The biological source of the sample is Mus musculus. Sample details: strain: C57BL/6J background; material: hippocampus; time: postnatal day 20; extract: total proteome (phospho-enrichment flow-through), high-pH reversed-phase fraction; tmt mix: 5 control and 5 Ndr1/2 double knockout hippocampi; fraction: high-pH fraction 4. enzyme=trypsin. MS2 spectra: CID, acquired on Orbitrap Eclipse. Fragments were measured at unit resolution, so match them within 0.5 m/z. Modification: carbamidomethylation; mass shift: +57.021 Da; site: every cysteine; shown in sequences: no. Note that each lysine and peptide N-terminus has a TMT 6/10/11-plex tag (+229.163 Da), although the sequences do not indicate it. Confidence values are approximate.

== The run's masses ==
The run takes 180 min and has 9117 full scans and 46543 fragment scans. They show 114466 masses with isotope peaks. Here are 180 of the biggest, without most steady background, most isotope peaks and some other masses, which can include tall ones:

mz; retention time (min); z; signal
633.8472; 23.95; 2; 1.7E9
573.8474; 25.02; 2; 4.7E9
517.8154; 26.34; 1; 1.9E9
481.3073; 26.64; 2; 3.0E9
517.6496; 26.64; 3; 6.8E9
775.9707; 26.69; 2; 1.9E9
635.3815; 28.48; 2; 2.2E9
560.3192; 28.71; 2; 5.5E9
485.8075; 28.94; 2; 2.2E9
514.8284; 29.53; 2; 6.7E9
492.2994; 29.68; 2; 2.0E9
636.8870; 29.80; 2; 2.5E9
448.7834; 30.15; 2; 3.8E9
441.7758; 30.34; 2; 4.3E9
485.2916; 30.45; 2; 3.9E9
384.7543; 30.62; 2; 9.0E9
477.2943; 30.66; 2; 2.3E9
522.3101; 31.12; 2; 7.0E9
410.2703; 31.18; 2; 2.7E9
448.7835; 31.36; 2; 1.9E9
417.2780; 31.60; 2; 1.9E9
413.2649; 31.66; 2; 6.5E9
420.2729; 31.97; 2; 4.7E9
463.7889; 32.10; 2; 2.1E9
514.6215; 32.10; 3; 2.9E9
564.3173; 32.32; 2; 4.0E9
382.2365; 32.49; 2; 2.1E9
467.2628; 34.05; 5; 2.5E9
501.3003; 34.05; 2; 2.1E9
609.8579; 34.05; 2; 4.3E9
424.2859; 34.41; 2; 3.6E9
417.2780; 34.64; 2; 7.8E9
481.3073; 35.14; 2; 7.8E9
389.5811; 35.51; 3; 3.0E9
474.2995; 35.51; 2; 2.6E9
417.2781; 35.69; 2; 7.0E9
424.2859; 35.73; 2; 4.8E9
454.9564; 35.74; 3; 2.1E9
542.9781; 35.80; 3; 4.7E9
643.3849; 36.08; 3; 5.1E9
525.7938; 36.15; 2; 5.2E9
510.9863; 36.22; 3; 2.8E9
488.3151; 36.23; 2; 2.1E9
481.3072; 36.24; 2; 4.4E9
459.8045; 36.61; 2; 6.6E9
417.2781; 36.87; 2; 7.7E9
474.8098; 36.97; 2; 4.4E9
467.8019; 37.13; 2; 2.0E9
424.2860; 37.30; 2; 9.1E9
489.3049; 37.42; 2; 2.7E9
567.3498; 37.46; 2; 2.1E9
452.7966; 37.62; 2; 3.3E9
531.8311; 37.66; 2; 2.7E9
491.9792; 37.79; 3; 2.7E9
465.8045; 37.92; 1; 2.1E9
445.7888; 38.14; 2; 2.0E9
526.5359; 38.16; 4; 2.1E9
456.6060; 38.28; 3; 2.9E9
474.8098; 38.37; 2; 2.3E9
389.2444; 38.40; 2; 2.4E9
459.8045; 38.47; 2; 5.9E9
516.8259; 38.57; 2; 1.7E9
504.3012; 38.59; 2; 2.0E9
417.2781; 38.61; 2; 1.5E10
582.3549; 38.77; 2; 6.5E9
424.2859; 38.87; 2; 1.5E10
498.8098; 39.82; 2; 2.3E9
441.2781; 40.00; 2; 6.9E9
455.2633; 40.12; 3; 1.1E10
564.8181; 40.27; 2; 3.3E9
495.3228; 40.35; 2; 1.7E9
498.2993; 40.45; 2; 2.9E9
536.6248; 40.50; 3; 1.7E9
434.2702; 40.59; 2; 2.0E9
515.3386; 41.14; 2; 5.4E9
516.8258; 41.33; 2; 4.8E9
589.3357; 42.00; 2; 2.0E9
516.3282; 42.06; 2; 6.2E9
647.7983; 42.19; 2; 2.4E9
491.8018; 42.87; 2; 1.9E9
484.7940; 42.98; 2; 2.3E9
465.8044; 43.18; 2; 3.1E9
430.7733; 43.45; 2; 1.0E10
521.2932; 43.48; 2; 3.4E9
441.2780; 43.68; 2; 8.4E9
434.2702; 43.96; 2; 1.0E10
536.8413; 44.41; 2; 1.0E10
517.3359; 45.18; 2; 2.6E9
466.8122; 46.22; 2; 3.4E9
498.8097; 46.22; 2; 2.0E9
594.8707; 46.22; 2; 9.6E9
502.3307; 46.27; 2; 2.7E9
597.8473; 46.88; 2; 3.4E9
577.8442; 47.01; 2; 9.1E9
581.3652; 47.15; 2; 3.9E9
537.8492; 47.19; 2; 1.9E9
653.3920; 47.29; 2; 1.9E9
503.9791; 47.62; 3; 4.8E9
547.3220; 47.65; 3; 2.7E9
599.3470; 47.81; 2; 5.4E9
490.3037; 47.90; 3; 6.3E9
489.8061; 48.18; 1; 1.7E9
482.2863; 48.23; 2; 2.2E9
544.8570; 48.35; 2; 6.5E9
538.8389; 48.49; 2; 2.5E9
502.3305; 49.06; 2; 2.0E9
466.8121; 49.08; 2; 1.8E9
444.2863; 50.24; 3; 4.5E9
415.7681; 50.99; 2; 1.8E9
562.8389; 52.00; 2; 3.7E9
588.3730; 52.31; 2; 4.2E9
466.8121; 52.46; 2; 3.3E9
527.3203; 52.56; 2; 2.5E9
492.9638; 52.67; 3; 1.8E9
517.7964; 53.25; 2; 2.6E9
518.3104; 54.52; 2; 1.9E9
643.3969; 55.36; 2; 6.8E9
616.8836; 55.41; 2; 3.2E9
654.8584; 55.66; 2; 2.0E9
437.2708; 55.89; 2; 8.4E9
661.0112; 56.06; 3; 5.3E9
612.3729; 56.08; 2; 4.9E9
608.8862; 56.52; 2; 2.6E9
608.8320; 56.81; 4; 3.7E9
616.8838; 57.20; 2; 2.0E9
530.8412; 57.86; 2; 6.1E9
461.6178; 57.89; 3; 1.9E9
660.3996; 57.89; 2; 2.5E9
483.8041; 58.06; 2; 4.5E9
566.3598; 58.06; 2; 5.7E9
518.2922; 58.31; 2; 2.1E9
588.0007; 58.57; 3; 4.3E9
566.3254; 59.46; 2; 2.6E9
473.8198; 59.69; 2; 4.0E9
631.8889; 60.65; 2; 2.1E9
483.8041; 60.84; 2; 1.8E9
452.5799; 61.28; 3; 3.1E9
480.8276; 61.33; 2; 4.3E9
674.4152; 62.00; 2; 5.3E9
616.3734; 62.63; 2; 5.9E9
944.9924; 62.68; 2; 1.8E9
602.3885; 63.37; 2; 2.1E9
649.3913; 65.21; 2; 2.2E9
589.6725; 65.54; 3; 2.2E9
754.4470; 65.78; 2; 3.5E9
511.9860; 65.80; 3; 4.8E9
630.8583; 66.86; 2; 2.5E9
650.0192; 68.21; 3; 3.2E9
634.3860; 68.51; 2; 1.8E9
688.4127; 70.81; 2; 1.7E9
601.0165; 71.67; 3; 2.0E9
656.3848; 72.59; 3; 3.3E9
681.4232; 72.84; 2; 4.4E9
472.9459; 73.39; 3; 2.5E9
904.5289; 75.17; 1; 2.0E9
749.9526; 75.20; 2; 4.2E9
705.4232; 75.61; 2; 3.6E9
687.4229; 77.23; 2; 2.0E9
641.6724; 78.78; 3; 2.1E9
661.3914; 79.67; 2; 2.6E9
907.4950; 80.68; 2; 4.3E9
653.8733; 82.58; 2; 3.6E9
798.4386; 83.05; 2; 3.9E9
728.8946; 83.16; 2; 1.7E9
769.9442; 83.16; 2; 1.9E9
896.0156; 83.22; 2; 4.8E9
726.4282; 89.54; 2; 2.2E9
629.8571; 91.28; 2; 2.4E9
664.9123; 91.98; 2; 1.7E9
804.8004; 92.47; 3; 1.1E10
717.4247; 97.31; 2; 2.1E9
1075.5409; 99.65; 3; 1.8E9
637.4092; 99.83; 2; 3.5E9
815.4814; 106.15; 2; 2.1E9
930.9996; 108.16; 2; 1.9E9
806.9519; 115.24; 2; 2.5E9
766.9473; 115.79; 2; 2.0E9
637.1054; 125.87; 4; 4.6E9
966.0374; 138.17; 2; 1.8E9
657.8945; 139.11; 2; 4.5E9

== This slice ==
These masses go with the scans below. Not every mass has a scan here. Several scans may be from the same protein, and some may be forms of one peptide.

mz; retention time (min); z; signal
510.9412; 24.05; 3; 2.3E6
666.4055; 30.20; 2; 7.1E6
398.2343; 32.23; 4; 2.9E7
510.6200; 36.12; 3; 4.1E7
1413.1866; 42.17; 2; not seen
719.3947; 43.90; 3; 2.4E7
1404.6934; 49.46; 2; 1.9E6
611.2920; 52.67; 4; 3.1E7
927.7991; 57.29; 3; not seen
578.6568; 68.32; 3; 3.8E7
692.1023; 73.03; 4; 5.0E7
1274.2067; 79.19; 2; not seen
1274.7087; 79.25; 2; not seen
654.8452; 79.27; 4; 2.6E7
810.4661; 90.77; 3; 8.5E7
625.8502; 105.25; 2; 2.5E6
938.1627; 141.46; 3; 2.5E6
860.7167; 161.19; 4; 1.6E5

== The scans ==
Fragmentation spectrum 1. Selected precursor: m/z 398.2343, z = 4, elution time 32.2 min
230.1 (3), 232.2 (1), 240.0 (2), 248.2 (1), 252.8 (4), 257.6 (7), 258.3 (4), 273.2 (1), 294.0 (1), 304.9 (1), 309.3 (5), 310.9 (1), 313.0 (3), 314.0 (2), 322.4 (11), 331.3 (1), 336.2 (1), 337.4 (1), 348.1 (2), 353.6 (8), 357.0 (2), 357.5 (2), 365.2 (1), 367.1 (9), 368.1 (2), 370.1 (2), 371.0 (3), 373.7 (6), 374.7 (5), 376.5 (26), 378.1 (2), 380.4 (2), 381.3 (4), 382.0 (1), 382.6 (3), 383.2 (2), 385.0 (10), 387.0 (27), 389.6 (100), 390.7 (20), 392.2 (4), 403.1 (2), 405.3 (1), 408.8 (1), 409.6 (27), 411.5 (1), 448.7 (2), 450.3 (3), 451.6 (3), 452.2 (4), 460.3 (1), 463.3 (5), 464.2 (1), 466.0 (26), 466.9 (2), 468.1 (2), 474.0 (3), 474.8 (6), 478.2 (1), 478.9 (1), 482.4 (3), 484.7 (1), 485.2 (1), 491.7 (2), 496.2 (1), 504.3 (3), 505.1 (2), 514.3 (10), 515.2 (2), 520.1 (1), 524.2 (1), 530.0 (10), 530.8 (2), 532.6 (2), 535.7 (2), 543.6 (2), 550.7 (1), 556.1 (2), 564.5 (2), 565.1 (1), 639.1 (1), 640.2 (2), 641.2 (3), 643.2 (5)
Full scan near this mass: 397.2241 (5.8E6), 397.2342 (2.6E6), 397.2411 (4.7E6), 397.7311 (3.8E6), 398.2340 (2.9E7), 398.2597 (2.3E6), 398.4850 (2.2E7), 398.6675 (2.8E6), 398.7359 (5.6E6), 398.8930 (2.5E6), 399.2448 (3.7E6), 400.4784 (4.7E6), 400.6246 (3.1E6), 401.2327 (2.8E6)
Proposed sequence: FHESSRLQK
ID confidence: fairly high, 95%
Also possible: nothing close
Source protein: Killer cell lectin-like receptor 7 (Klra7, Q60654)
Labelled peaks:
* 322.4 = b3^2
* 376.5 = y1
* 409.6 = b5^2
* 504.3 = y2
* 514.3 = b2
* 515.2 = b2 13C
* 530.0 = y7-H2O^2

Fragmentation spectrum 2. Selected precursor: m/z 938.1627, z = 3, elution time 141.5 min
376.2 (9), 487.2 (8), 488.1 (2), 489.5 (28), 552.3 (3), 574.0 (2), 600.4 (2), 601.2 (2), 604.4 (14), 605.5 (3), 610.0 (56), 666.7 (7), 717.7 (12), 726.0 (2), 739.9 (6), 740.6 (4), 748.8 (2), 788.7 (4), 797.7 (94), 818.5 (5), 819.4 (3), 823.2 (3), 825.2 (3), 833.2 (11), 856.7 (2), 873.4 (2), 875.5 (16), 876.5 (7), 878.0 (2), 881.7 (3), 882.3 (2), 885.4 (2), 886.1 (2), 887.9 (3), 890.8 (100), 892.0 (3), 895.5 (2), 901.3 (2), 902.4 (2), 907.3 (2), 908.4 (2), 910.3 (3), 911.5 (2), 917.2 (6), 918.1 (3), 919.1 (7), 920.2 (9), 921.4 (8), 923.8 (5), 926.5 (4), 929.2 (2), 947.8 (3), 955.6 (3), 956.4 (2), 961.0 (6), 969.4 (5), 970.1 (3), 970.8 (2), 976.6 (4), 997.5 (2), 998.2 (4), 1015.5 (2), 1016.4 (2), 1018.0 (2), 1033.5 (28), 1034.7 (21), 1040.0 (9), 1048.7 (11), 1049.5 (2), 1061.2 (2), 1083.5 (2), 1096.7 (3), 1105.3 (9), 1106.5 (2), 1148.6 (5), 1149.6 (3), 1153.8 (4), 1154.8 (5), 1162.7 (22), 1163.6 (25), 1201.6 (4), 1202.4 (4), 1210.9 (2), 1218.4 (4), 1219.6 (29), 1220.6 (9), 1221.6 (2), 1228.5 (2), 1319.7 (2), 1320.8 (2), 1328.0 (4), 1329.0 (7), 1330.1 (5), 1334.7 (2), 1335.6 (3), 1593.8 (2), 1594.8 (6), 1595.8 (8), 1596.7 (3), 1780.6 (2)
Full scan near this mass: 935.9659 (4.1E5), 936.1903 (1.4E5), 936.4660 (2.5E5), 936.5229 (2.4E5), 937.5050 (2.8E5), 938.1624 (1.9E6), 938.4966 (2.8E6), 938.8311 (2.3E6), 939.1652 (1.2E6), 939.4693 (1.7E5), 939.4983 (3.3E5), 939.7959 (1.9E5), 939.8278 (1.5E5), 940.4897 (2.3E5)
Proposed sequence: QEIREAFDLFDADGTGTIDIK
ID confidence: high, 99%
Also possible: nothing close
Source protein: Centrin-2 (Cetn2, Q9R1K9)
Labelled peaks:
* 376.2 = y1
* 487.2 = b2
* 488.1 = b2 13C
* 552.3 = b7^2
* 604.4 = y3
* 605.5 = y3 13C
* 610.0 = b8^2 or y10^2
* 739.9 = b10^2
* 797.7 = y13^2 or b11^2
* 818.5 = y5
* 819.4 = y5 13C
* 833.2 = b12^2
* 875.5 = y6
* 876.5 = y6 13C
* 885.4 = b5
* 890.8 = b13^2
* 919.1 = b14^2
* 920.2 = y15-H2O^2 or y15-NH3^2
* 969.4 = b15^2
* 976.6 = y7
* 1015.5 = y8-H2O
* 1033.5 = y8
* 1034.7 = y8 13C
* 1048.7 = b17^2
* 1105.3 = b18^2
* 1148.6 = y9
* 1149.6 = y9 13C
* 1162.7 = b19^2
* 1163.6 = y19^2
* 1219.6 = y10
* 1220.6 = y10 13C
* 1334.7 = y11
* 1593.8 = b11
* 1594.8 = y13

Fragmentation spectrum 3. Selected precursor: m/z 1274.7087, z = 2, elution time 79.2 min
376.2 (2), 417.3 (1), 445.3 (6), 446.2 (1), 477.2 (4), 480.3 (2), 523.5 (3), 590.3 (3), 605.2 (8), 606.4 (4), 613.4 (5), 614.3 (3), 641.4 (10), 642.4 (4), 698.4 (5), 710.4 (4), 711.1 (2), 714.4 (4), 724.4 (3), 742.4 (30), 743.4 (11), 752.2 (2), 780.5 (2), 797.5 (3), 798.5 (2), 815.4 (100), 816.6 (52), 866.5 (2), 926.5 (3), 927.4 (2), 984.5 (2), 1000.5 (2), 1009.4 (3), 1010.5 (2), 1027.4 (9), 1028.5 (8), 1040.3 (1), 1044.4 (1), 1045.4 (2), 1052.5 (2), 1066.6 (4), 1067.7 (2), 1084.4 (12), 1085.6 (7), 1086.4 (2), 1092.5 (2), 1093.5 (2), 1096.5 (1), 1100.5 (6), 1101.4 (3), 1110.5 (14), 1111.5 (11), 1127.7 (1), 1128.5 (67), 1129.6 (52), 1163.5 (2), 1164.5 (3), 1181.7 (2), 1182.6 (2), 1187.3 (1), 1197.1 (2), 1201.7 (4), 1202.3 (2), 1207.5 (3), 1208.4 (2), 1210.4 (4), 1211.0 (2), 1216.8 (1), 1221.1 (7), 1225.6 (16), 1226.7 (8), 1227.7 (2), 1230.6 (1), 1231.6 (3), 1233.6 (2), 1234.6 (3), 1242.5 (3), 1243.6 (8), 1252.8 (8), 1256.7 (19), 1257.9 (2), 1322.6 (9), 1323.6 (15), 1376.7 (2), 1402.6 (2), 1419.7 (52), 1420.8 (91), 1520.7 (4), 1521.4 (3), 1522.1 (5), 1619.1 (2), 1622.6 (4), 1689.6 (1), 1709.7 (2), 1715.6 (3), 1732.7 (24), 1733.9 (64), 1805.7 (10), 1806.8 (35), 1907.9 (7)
Proposed sequence: GASPVTPSTTPPPPTDPQ(deam)LTK
ID confidence: fairly high, 90%
Also possible: nothing close
Source protein: Centrosomal protein of 170 kDa protein B (Cep170b, Q80U49)
Labelled peaks:
* 376.2 = y1
* 445.3 = b3
* 446.2 = b3 13C
* 477.2 = y2
* 590.3 = y3
* 613.4 = a5
* 641.4 = b5
* 642.4 = b5 13C
* 711.1 = y11^2
* 714.4 = a6
* 724.4 = b6-H2O
* 742.4 = b6
* 743.4 = b6 13C
* 926.5 = b8
* 927.4 = b8 13C
* 1009.4 = b9-H2O
* 1010.5 = b9-H2O 13C
* 1027.4 = b9
* 1052.5 = y18^2
* 1100.5 = a10
* 1110.5 = b10-H2O
* 1111.5 = b10-H2O 13C
* 1128.5 = b10
* 1207.5 = b11-H2O
* 1208.4 = b11-H2O 13C
* 1225.6 = b11
* 1322.6 = b12
* 1323.6 = y10
* 1419.7 = b13
* 1420.8 = y11
* 1732.7 = b16
* 1806.8 = y15
* 1907.9 = y16

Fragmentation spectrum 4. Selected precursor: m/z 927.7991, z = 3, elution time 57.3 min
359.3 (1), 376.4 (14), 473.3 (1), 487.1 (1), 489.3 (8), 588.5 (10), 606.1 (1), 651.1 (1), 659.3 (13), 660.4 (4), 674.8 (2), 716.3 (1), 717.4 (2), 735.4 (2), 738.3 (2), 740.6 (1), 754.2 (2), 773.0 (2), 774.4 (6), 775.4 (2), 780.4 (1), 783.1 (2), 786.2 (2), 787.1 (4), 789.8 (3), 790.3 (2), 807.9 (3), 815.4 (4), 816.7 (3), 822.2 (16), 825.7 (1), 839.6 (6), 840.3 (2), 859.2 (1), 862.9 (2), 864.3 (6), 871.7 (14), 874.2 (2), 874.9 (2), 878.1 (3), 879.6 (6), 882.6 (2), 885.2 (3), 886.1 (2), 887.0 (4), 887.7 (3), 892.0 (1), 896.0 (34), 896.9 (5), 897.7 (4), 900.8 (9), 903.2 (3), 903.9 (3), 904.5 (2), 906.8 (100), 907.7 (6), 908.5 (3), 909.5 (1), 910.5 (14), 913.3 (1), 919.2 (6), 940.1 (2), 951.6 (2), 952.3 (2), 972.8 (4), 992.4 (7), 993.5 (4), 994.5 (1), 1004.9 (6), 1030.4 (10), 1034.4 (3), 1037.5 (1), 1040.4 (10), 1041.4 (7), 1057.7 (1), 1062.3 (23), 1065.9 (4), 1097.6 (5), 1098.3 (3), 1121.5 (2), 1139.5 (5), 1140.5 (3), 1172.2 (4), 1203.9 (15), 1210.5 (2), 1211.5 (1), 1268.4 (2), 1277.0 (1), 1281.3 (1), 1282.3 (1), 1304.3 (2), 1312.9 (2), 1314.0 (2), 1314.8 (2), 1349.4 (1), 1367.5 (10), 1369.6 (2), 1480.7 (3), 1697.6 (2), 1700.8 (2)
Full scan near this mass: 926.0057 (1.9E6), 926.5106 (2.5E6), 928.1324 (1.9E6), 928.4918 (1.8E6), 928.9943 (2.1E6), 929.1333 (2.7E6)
Proposed sequence: FQM(ox)QVLPQCGHAVHEDAPDK
ID confidence: high, 99%
Also possible: nothing close
Source protein: Protein phosphatase methylesterase 1 (Ppme1, Q8BVQ5)
Labelled peaks:
* 376.4 = y1
* 588.5 = y3
* 659.3 = y4
* 660.4 = y4 13C
* 774.4 = y5
* 775.4 = y5 13C
* 822.2 = b12^2
* 871.7 = b13^2
* 879.6 = b5
* 903.2 = y6
* 992.4 = b6
* 993.5 = b6 13C
* 1040.4 = y7
* 1041.4 = y7 13C
* 1062.3 = b16^2
* 1097.6 = b17^2
* 1121.5 = y8-H2O
* 1139.5 = y8
* 1140.5 = y8 13C
* 1203.9 = b19^2
* 1210.5 = y9
* 1211.5 = y9 13C

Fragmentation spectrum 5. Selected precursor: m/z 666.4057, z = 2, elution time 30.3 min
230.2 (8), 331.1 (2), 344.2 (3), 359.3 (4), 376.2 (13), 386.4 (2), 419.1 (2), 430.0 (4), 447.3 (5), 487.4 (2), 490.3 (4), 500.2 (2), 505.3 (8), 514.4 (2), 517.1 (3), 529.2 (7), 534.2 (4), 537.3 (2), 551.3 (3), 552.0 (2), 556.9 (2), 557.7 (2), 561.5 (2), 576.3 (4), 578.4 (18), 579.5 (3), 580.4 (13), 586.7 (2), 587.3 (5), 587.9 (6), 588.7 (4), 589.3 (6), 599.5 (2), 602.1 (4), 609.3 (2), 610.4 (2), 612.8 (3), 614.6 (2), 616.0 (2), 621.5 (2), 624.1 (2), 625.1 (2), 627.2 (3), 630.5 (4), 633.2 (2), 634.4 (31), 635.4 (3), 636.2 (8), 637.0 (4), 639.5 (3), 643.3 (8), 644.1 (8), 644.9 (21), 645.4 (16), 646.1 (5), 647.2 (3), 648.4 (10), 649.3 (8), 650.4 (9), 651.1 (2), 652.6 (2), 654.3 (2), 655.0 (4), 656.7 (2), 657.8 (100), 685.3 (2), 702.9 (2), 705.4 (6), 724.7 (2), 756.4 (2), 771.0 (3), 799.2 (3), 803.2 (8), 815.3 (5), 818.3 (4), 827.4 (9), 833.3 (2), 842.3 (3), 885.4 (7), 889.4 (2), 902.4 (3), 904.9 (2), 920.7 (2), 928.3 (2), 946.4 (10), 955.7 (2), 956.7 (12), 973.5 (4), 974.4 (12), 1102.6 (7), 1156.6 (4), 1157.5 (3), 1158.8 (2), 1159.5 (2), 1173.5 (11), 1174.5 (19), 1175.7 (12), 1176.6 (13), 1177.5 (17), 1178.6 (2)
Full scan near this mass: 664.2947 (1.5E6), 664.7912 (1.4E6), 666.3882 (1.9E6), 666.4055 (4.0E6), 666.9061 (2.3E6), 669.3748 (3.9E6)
Proposed sequence: RLQAEEK
ID confidence: medium, 65%
Also possible: QRLEEAK (very low, 15%)
The evidence is split between these peptides.
Labelled peaks under the best match:
* 359.3 = y1-NH3
* 376.2 = y1
* 386.4 = b1
* 505.3 = y2
* 599.5 = a3
* 609.3 = b3-H2O
* 610.4 = b3-NH3
* 634.4 = y3
* 635.4 = y3 13C
* 657.8 = p-H2O^2
* 705.4 = y4
* 827.4 = b5
* 946.4 = y6
* 956.7 = b6

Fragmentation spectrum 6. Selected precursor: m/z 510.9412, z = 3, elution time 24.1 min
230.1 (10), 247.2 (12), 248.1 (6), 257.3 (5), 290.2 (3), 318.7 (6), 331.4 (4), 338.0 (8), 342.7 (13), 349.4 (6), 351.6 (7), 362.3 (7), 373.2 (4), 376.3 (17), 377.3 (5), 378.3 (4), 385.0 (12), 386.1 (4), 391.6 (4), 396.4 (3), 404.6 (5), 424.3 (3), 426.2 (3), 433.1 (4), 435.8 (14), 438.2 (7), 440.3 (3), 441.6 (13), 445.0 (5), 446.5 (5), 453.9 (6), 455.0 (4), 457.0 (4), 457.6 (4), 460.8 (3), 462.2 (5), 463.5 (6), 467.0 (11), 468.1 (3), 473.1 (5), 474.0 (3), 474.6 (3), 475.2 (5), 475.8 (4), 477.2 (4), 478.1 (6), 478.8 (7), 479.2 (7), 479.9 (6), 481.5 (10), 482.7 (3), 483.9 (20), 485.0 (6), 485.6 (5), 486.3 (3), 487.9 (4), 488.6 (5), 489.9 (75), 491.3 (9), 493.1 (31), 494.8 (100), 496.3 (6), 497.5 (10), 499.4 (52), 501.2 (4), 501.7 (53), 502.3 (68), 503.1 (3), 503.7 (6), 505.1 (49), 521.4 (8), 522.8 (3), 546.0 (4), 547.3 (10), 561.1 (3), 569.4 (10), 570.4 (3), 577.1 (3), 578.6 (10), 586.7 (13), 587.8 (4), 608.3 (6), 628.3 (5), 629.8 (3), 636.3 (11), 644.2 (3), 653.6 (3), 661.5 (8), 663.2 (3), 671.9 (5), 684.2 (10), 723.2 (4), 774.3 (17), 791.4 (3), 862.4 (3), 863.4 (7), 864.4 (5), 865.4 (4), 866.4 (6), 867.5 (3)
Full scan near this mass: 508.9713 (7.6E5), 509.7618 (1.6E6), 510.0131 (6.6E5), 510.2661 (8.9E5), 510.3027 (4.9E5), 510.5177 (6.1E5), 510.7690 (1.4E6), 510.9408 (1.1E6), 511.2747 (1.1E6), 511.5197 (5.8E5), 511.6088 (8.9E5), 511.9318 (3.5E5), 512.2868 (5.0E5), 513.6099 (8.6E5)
Proposed sequence: AHAVDM(ox)NGNK
ID confidence: high, 99%
Also possible: nothing close
Source protein: Cadherin-4 (Cdh4, P39038)
Labelled peaks:
* 376.3 = y1
* 377.3 = y1 13C
* 435.8 = b6^2
* 438.2 = b2
* 483.9 = b7-H2O^2
* 489.9 = y2
* 491.3 = b3-H2O
* 493.1 = b7^2
* 505.1 = p-H2O^3
* 521.4 = b8^2
* 547.3 = y3 or y8^2
* 569.4 = b9-H2O^2
* 578.6 = b9^2
* 608.3 = b4
* 661.5 = y4
* 723.2 = b5

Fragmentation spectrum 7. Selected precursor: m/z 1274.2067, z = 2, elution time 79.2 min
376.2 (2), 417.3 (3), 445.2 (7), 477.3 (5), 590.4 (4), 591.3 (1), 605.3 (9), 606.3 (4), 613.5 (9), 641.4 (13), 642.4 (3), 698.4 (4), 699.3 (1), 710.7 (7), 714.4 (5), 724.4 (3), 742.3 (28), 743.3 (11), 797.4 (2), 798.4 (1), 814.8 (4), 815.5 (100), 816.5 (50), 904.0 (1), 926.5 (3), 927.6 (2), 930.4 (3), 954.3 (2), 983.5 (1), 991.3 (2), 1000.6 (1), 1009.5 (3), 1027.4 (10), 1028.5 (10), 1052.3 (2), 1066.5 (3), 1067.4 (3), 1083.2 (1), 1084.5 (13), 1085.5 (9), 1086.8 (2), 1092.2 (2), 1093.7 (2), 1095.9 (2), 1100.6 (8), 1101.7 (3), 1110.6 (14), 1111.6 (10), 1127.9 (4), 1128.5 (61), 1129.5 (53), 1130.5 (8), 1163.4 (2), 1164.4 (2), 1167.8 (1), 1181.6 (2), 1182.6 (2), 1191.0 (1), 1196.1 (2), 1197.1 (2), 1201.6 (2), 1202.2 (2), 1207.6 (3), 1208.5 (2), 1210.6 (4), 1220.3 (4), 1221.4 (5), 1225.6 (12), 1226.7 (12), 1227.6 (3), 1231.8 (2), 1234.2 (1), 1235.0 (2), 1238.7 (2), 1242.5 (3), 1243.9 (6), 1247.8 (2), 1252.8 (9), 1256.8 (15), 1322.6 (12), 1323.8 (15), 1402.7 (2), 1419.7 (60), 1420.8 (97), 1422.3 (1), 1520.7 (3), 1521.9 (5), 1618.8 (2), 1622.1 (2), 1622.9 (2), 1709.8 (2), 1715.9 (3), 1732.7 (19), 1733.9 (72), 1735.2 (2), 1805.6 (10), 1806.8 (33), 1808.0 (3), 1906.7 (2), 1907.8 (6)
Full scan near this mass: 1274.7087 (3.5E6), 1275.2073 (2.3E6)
Against scan 3, the neutral mass is about 1.00 Da lighter. Shared peaks include that scan's b5, b6, b8, b9, b16, y1, y2 and y3.
Proposed sequence: GASPVTPSTTPPPPTDPQLTK
ID confidence: high, 99%
Also possible: nothing close
Source protein: Centrosomal protein of 170 kDa protein B (Cep170b, Q80U49)
Labelled peaks:
* 376.2 = y1
* 417.3 = a3
* 445.2 = b3
* 477.3 = y2
* 590.4 = y3
* 591.3 = y3 13C
* 641.4 = b5
* 642.4 = b5 13C
* 714.4 = a6
* 724.4 = b6-H2O
* 742.3 = b6
* 743.3 = b6 13C
* 815.5 = y5
* 816.5 = y5 13C
* 926.5 = b8
* 927.6 = b8 13C
* 930.4 = y6
* 1009.5 = b9-H2O
* 1027.4 = b9
* 1110.6 = b10-H2O or y8-H2O
* 1128.5 = y8 or b10
* 1225.6 = y9 or b11
* 1322.6 = y10 or b12
* 1419.7 = y11
* 1520.7 = y12
* 1732.7 = b16

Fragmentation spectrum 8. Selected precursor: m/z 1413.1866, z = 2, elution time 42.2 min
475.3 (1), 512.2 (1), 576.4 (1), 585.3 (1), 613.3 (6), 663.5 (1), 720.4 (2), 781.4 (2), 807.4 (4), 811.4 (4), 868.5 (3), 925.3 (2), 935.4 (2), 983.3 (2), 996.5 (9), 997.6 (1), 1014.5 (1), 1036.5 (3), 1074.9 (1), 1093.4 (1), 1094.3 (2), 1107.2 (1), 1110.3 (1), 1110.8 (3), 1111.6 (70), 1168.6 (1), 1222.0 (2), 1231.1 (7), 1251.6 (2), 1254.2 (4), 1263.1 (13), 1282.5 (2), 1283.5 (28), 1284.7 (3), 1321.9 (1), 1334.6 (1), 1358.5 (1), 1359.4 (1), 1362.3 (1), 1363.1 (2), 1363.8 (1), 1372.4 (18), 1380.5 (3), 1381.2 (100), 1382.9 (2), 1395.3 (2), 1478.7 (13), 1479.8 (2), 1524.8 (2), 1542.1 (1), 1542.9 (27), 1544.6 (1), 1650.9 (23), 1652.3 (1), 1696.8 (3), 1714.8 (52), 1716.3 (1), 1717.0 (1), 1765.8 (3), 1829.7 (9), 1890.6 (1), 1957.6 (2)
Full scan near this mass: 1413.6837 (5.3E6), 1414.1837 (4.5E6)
Proposed sequence: APNTPASGAN(deam)GDGSM(ox)SQTQSGSTVK
ID confidence: high, 99%
Also possible: nothing close
Source protein: Protease 1 (P15636, Achromobacter lyticus), a common contaminant
Labelled peaks:
* 613.3 = b4
* 720.4 = y5
* 781.4 = b6
* 807.4 = y6
* 868.5 = b7
* 925.3 = b8
* 996.5 = b9
* 997.6 = b9 13C
* 1036.5 = y8
* 1111.6 = b10
* 1251.6 = y10
* 1254.2 = y24-H2O^2
* 1263.1 = y24^2
* 1283.5 = b12
* 1284.7 = b12 13C
* 1542.9 = y13
* 1696.8 = y15-H2O
* 1714.8 = y15
* 1829.7 = y16

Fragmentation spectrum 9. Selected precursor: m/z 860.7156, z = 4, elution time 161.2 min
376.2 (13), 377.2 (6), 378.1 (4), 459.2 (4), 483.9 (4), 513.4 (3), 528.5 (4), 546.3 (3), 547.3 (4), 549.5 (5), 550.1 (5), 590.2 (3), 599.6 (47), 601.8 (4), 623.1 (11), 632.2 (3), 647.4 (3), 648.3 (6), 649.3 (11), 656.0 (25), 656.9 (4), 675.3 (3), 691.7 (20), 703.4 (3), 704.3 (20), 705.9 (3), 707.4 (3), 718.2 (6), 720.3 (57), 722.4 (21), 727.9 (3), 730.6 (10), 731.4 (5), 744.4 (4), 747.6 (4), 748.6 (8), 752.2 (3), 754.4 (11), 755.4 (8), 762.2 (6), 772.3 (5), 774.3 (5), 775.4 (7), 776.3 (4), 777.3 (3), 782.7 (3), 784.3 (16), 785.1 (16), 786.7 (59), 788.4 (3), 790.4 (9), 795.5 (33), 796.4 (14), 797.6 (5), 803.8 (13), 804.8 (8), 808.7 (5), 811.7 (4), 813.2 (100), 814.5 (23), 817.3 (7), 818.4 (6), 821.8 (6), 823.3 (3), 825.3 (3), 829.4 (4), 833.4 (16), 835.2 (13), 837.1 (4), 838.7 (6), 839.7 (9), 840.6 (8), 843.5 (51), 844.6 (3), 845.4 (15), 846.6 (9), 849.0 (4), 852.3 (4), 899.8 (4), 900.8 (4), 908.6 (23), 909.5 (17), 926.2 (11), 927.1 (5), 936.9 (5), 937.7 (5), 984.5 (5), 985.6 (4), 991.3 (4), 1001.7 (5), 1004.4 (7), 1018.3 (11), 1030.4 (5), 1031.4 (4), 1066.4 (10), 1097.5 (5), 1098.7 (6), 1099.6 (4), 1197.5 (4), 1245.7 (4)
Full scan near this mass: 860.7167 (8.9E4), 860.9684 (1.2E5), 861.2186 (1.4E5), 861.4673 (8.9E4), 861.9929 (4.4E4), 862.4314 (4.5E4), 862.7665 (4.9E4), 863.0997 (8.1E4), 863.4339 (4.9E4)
Proposed sequence: ANILITELFDTELIGEGALPSYEHAHK
ID confidence: high, 99%
Also possible: nothing close
Source protein: Protein arginine N-methyltransferase 7 (Prmt7, Q922X9)
Labelled peaks:
* 376.2 = y1
* 513.4 = y2
* 528.5 = b3
* 599.6 = y8^2
* 623.1 = b9^2
* 656.0 = y9^2
* 691.7 = y10^2
* 720.3 = y11^2
* 754.4 = b5
* 795.5 = b12^2
* 813.2 = y13^2
* 833.4 = y5-NH3
* 908.6 = b14^2
* 926.2 = y15^2
* 984.5 = b7
* 1197.5 = y8

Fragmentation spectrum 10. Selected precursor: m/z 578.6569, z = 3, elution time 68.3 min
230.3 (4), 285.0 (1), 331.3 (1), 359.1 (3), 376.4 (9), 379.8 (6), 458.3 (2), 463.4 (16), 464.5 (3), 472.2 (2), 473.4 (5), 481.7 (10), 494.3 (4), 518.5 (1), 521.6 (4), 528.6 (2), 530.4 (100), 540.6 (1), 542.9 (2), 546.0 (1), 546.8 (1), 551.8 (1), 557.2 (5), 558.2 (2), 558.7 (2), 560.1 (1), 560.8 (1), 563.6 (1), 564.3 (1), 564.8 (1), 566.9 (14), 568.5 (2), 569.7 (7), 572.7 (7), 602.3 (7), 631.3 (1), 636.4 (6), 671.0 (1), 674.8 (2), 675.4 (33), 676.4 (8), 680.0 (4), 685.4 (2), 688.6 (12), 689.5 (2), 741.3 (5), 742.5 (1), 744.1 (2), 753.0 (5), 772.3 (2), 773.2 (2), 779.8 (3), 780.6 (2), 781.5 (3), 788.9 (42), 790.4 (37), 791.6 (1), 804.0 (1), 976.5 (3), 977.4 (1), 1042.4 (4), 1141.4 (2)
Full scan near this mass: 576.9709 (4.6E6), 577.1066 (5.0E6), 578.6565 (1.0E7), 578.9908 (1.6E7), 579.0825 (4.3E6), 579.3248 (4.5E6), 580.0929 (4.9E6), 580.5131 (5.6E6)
Proposed sequence: ENERWDVISK
ID confidence: high, 99%
Also possible: nothing close
Source protein: Asparagine--tRNA ligase, cytoplasmic (Nars1, Q8BP47)
Labelled peaks:
* 359.1 = b1
* 376.4 = y1
* 379.8 = b4^2
* 463.4 = y2
* 464.5 = y2 13C
* 473.4 = b2
* 530.4 = b6^2
* 566.9 = y7^2
* 572.7 = p-H2O^3
* 602.3 = b3
* 636.4 = b8^2
* 675.4 = y4
* 676.4 = y4 13C
* 688.6 = y9^2
* 741.3 = b4-NH3
* 790.4 = y5
* 976.5 = y6
* 977.4 = y6 13C
* 1042.4 = b6-NH3

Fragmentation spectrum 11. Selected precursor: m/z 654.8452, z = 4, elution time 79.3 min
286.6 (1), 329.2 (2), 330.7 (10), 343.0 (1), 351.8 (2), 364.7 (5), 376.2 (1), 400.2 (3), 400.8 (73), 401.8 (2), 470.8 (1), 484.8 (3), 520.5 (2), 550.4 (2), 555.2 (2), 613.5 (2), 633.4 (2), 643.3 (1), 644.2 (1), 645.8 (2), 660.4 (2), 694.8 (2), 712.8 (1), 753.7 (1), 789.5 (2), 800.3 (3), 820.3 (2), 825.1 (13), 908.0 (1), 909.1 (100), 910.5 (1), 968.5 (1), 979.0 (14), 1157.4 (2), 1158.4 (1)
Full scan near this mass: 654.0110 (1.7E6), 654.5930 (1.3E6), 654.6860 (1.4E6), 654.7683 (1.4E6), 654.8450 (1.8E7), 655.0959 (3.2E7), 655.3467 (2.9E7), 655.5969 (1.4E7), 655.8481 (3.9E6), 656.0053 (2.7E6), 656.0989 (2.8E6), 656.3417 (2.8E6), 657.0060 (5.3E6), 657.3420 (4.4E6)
Proposed sequence: REGIDPAPYYWYTDQRK
ID confidence: high, 99%
Also possible: nothing close
Source protein: Asparagine--tRNA ligase, cytoplasmic (Nars1, Q8BP47)
Labelled peaks:
* 330.7 = y3^2
* 400.8 = b5^2
* 484.8 = b7^2
* 660.4 = y3
* 694.8 = y8^2
* 800.3 = b5
* 825.1 = y10^2
* 909.1 = y12^2
* 979.0 = b14^2

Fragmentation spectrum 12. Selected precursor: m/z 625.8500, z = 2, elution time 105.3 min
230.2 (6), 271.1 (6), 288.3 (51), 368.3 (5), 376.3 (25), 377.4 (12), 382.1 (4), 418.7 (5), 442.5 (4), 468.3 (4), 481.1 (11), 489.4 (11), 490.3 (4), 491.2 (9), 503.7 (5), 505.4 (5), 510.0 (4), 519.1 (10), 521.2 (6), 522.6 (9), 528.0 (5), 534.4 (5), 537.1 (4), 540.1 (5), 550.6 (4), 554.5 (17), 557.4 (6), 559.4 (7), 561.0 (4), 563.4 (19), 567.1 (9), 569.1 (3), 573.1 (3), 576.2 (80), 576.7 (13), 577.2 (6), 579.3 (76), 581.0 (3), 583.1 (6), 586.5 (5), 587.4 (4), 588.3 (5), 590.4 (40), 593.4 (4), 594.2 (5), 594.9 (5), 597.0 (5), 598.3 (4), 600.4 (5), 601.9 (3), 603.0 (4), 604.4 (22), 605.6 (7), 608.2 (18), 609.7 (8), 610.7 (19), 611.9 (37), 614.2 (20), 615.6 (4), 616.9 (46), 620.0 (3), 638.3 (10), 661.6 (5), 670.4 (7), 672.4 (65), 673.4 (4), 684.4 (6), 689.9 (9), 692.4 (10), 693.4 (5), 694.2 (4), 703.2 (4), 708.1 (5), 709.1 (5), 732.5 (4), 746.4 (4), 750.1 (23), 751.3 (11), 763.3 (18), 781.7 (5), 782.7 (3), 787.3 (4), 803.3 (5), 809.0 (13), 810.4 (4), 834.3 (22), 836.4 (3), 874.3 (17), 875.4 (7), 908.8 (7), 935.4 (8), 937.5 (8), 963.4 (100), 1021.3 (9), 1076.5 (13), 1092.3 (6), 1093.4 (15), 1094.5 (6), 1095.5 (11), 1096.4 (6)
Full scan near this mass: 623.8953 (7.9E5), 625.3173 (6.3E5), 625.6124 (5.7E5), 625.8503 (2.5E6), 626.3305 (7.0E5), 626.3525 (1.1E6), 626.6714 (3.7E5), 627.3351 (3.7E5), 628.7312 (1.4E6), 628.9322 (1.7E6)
Proposed sequence: FSDLAAELR
ID confidence: high, 99%
Also possible: nothing close
Source protein: ATP-binding cassette sub-family A member 2 (Abca2, P41234)
Labelled peaks:
* 288.3 = y2
* 579.3 = b3
* 616.9 = p-H2O^2
* 672.4 = y6
* 673.4 = y6 13C
* 692.4 = b4
* 693.4 = b4 13C
* 763.3 = b5
* 787.3 = y7
* 834.3 = b6
* 874.3 = y8
* 875.4 = y8 13C
* 963.4 = b7
* 1076.5 = b8

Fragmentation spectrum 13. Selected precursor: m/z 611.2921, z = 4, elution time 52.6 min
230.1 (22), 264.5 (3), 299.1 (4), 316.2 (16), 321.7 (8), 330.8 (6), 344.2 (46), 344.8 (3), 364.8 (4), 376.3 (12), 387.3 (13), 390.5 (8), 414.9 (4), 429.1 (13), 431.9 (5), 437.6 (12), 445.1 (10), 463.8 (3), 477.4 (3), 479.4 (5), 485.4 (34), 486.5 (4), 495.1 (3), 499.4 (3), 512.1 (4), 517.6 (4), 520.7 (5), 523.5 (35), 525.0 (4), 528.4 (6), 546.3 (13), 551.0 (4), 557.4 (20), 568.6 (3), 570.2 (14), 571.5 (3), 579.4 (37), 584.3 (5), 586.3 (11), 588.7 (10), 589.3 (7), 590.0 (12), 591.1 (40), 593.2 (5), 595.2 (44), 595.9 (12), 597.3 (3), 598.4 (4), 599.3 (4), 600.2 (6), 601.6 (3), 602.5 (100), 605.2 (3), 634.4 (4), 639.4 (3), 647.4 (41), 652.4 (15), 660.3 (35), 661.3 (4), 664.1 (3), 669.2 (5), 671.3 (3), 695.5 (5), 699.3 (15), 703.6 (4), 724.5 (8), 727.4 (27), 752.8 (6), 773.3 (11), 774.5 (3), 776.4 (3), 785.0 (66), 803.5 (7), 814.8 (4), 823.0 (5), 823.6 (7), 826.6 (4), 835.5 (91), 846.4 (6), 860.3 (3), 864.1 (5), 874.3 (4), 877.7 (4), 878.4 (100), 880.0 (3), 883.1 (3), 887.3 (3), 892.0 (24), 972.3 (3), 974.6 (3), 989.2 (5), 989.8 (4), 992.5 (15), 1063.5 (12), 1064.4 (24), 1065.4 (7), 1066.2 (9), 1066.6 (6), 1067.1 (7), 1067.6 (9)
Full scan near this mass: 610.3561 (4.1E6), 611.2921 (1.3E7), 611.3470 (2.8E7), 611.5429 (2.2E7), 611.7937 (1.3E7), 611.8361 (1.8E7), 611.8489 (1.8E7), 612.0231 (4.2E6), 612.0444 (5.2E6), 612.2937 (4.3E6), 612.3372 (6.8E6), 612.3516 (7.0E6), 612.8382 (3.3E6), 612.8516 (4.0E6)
Proposed sequence: SQTNLTDCPFHDQPHLM(ox)R
ID confidence: high, 99%
Also possible: nothing close
Source protein: Cystatin-C (Cst3, P21460)
Labelled peaks:
* 445.1 = b2
* 485.4 = y11^3
* 546.3 = b3
* 557.4 = y13^3
* 590.0 = y9-H2O^2
* 595.2 = y14^3
* 647.4 = y10^2
* 652.4 = y5-NH3
* 660.3 = b4
* 661.3 = b4 13C
* 727.4 = y11^2
* 773.3 = b5
* 785.0 = y12^2
* 835.5 = y13^2
* 878.4 = b13-H2O^2
* 892.0 = y14^2
* 1063.5 = y17^2

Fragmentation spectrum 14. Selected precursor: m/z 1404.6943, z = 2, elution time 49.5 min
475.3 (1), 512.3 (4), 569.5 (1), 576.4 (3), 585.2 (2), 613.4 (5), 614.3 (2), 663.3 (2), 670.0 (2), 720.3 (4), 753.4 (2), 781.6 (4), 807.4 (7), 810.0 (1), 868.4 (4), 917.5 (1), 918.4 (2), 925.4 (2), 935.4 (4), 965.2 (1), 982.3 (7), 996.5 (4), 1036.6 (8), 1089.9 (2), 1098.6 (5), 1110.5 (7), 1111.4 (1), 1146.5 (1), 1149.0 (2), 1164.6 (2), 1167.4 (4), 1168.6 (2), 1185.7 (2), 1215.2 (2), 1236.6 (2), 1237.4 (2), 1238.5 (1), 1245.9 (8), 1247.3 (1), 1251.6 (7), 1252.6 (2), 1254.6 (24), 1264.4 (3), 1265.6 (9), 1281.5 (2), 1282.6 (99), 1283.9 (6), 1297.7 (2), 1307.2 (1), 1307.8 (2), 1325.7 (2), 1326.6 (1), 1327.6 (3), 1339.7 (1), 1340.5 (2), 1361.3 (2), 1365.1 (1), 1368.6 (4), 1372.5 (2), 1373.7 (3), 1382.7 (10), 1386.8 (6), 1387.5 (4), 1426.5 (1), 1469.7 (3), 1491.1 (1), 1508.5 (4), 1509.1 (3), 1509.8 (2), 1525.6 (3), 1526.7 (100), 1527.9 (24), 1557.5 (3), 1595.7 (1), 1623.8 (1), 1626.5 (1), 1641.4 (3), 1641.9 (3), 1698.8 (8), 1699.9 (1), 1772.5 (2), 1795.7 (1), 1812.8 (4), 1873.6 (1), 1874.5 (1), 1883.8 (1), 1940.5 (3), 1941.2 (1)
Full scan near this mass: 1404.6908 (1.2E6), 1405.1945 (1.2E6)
Relative to scan 8, this peptide measures about 16.98 Da lighter. The peaks in common include scan 8's b4, b6, b7, b9, y5, y6, y8 and y10. Shifted by that mass: scan 8's y16 to 1812.8.
Proposed sequence: APNTPASGANGDGSMSQTQSGSTVK
ID confidence: high, 99%
Also possible: nothing close
Source protein: Protease 1 (P15636, Achromobacter lyticus), a common contaminant
Labelled peaks:
* 512.3 = b3
* 576.4 = y3
* 585.2 = a4
* 613.4 = b4
* 614.3 = b4 13C
* 720.3 = y5
* 781.6 = b6
* 807.4 = y6
* 868.4 = b7
* 935.4 = y7
* 996.5 = b9
* 1036.6 = y8
* 1098.6 = y21^2
* 1110.5 = b10
* 1111.4 = b10 13C
* 1164.6 = y9
* 1167.4 = b11
* 1168.6 = b11 13C
* 1245.9 = y24-H2O^2 or y24-NH3^2
* 1251.6 = y10
* 1252.6 = y10 13C
* 1254.6 = y24^2 or a12
* 1265.6 = b12-NH3
* 1282.6 = b12
* 1382.7 = y11
* 1469.7 = y12
* 1509.8 = y13-NH3
* 1526.7 = y13
* 1557.5 = b15
* 1641.9 = y14
* 1698.8 = y15
* 1699.9 = y15 13C
* 1812.8 = y16

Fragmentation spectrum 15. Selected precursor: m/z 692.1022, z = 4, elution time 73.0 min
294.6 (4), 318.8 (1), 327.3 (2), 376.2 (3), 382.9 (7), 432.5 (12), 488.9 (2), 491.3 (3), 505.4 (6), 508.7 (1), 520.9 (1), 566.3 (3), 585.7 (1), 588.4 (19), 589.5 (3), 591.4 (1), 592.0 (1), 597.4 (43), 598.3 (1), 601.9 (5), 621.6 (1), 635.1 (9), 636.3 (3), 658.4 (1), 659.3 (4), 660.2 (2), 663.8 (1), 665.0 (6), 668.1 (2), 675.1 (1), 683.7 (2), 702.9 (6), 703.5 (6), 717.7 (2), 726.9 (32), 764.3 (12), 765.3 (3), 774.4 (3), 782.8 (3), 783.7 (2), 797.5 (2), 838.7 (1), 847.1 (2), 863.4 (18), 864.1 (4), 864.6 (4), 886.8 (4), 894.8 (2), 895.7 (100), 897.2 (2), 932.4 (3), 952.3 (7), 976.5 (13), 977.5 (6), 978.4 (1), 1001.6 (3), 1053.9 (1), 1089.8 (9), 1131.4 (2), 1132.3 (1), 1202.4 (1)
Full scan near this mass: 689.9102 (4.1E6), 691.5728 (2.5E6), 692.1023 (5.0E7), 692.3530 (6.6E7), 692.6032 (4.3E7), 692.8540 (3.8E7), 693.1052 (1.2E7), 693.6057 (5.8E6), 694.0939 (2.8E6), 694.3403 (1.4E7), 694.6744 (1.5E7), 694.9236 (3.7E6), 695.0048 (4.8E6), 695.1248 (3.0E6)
Compared with scan 4, the neutral mass is about 16.00 Da lighter. The peaks in common include that scan's y1, y3, y4 and y5. Moved by the same mass, divided by the ion's charge: scan 4's b6 to 976.5, b17^2 to 1089.8.
Proposed sequence: FQMQVLPQCGHAVHEDAPDK
ID confidence: high, 99%
Also possible: nothing close
Source protein: Protein phosphatase methylesterase 1 (Ppme1, Q8BVQ5)
Labelled peaks:
* 294.6 = y3^2
* 376.2 = y1
* 432.5 = b5^2
* 491.3 = y2
* 588.4 = y3
* 589.5 = y3 13C
* 597.4 = y14^3
* 635.1 = y15^3
* 636.3 = b3
* 659.3 = y4
* 660.2 = y4 13C
* 726.9 = b17^3
* 764.3 = b4
* 765.3 = b4 13C
* 774.4 = y5
* 782.8 = y12^2
* 863.4 = b5 or b13^2
* 895.7 = y14^2
* 932.4 = b14^2
* 976.5 = b6
* 977.5 = b6 13C
* 1001.6 = y16^2
* 1089.8 = b17^2

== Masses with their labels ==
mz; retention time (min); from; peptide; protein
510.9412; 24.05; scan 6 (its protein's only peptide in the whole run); AHAVDM(ox)NGNK; Cdh4 (rests on one peptide)
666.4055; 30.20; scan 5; RLQAEEK (uncertain); -
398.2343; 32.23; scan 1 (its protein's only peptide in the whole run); FHESSRLQK; Klra7 (rests on one peptide)
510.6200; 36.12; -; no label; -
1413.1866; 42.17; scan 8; APNTPASGAN(deam)GDGSM(ox)SQTQSGSTVK; Protease 1 (P15636) of Achromobacter lyticus, a contaminant
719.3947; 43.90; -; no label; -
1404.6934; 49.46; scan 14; APNTPASGANGDGSMSQTQSGSTVK; Protease 1 (P15636) of Achromobacter lyticus, a contaminant
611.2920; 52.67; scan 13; SQTNLTDCPFHDQPHLM(ox)R; Cst3
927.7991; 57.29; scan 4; FQM(ox)QVLPQCGHAVHEDAPDK; Ppme1
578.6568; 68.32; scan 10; ENERWDVISK; Nars1
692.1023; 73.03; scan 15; FQMQVLPQCGHAVHEDAPDK; Ppme1
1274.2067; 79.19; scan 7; GASPVTPSTTPPPPTDPQLTK; Cep170b
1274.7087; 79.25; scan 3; GASPVTPSTTPPPPTDPQ(deam)LTK; Cep170b
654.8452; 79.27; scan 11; REGIDPAPYYWYTDQRK; Nars1
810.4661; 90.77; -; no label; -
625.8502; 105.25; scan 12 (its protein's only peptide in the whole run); FSDLAAELR; Abca2 (rests on one peptide)
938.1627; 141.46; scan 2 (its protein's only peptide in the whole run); QEIREAFDLFDADGTGTIDIK; Cetn2 (rests on one peptide)
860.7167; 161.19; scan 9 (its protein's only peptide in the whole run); ANILITELFDTELIGEGALPSYEHAHK; Prmt7 (rests on one peptide)

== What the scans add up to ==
- Scans 10 and 11: 2 peptides of Asparagine--tRNA ligase, cytoplasmic (Nars1, Q8BP47). These scans cover residues 62-71 and 502-518 of its 559 residues.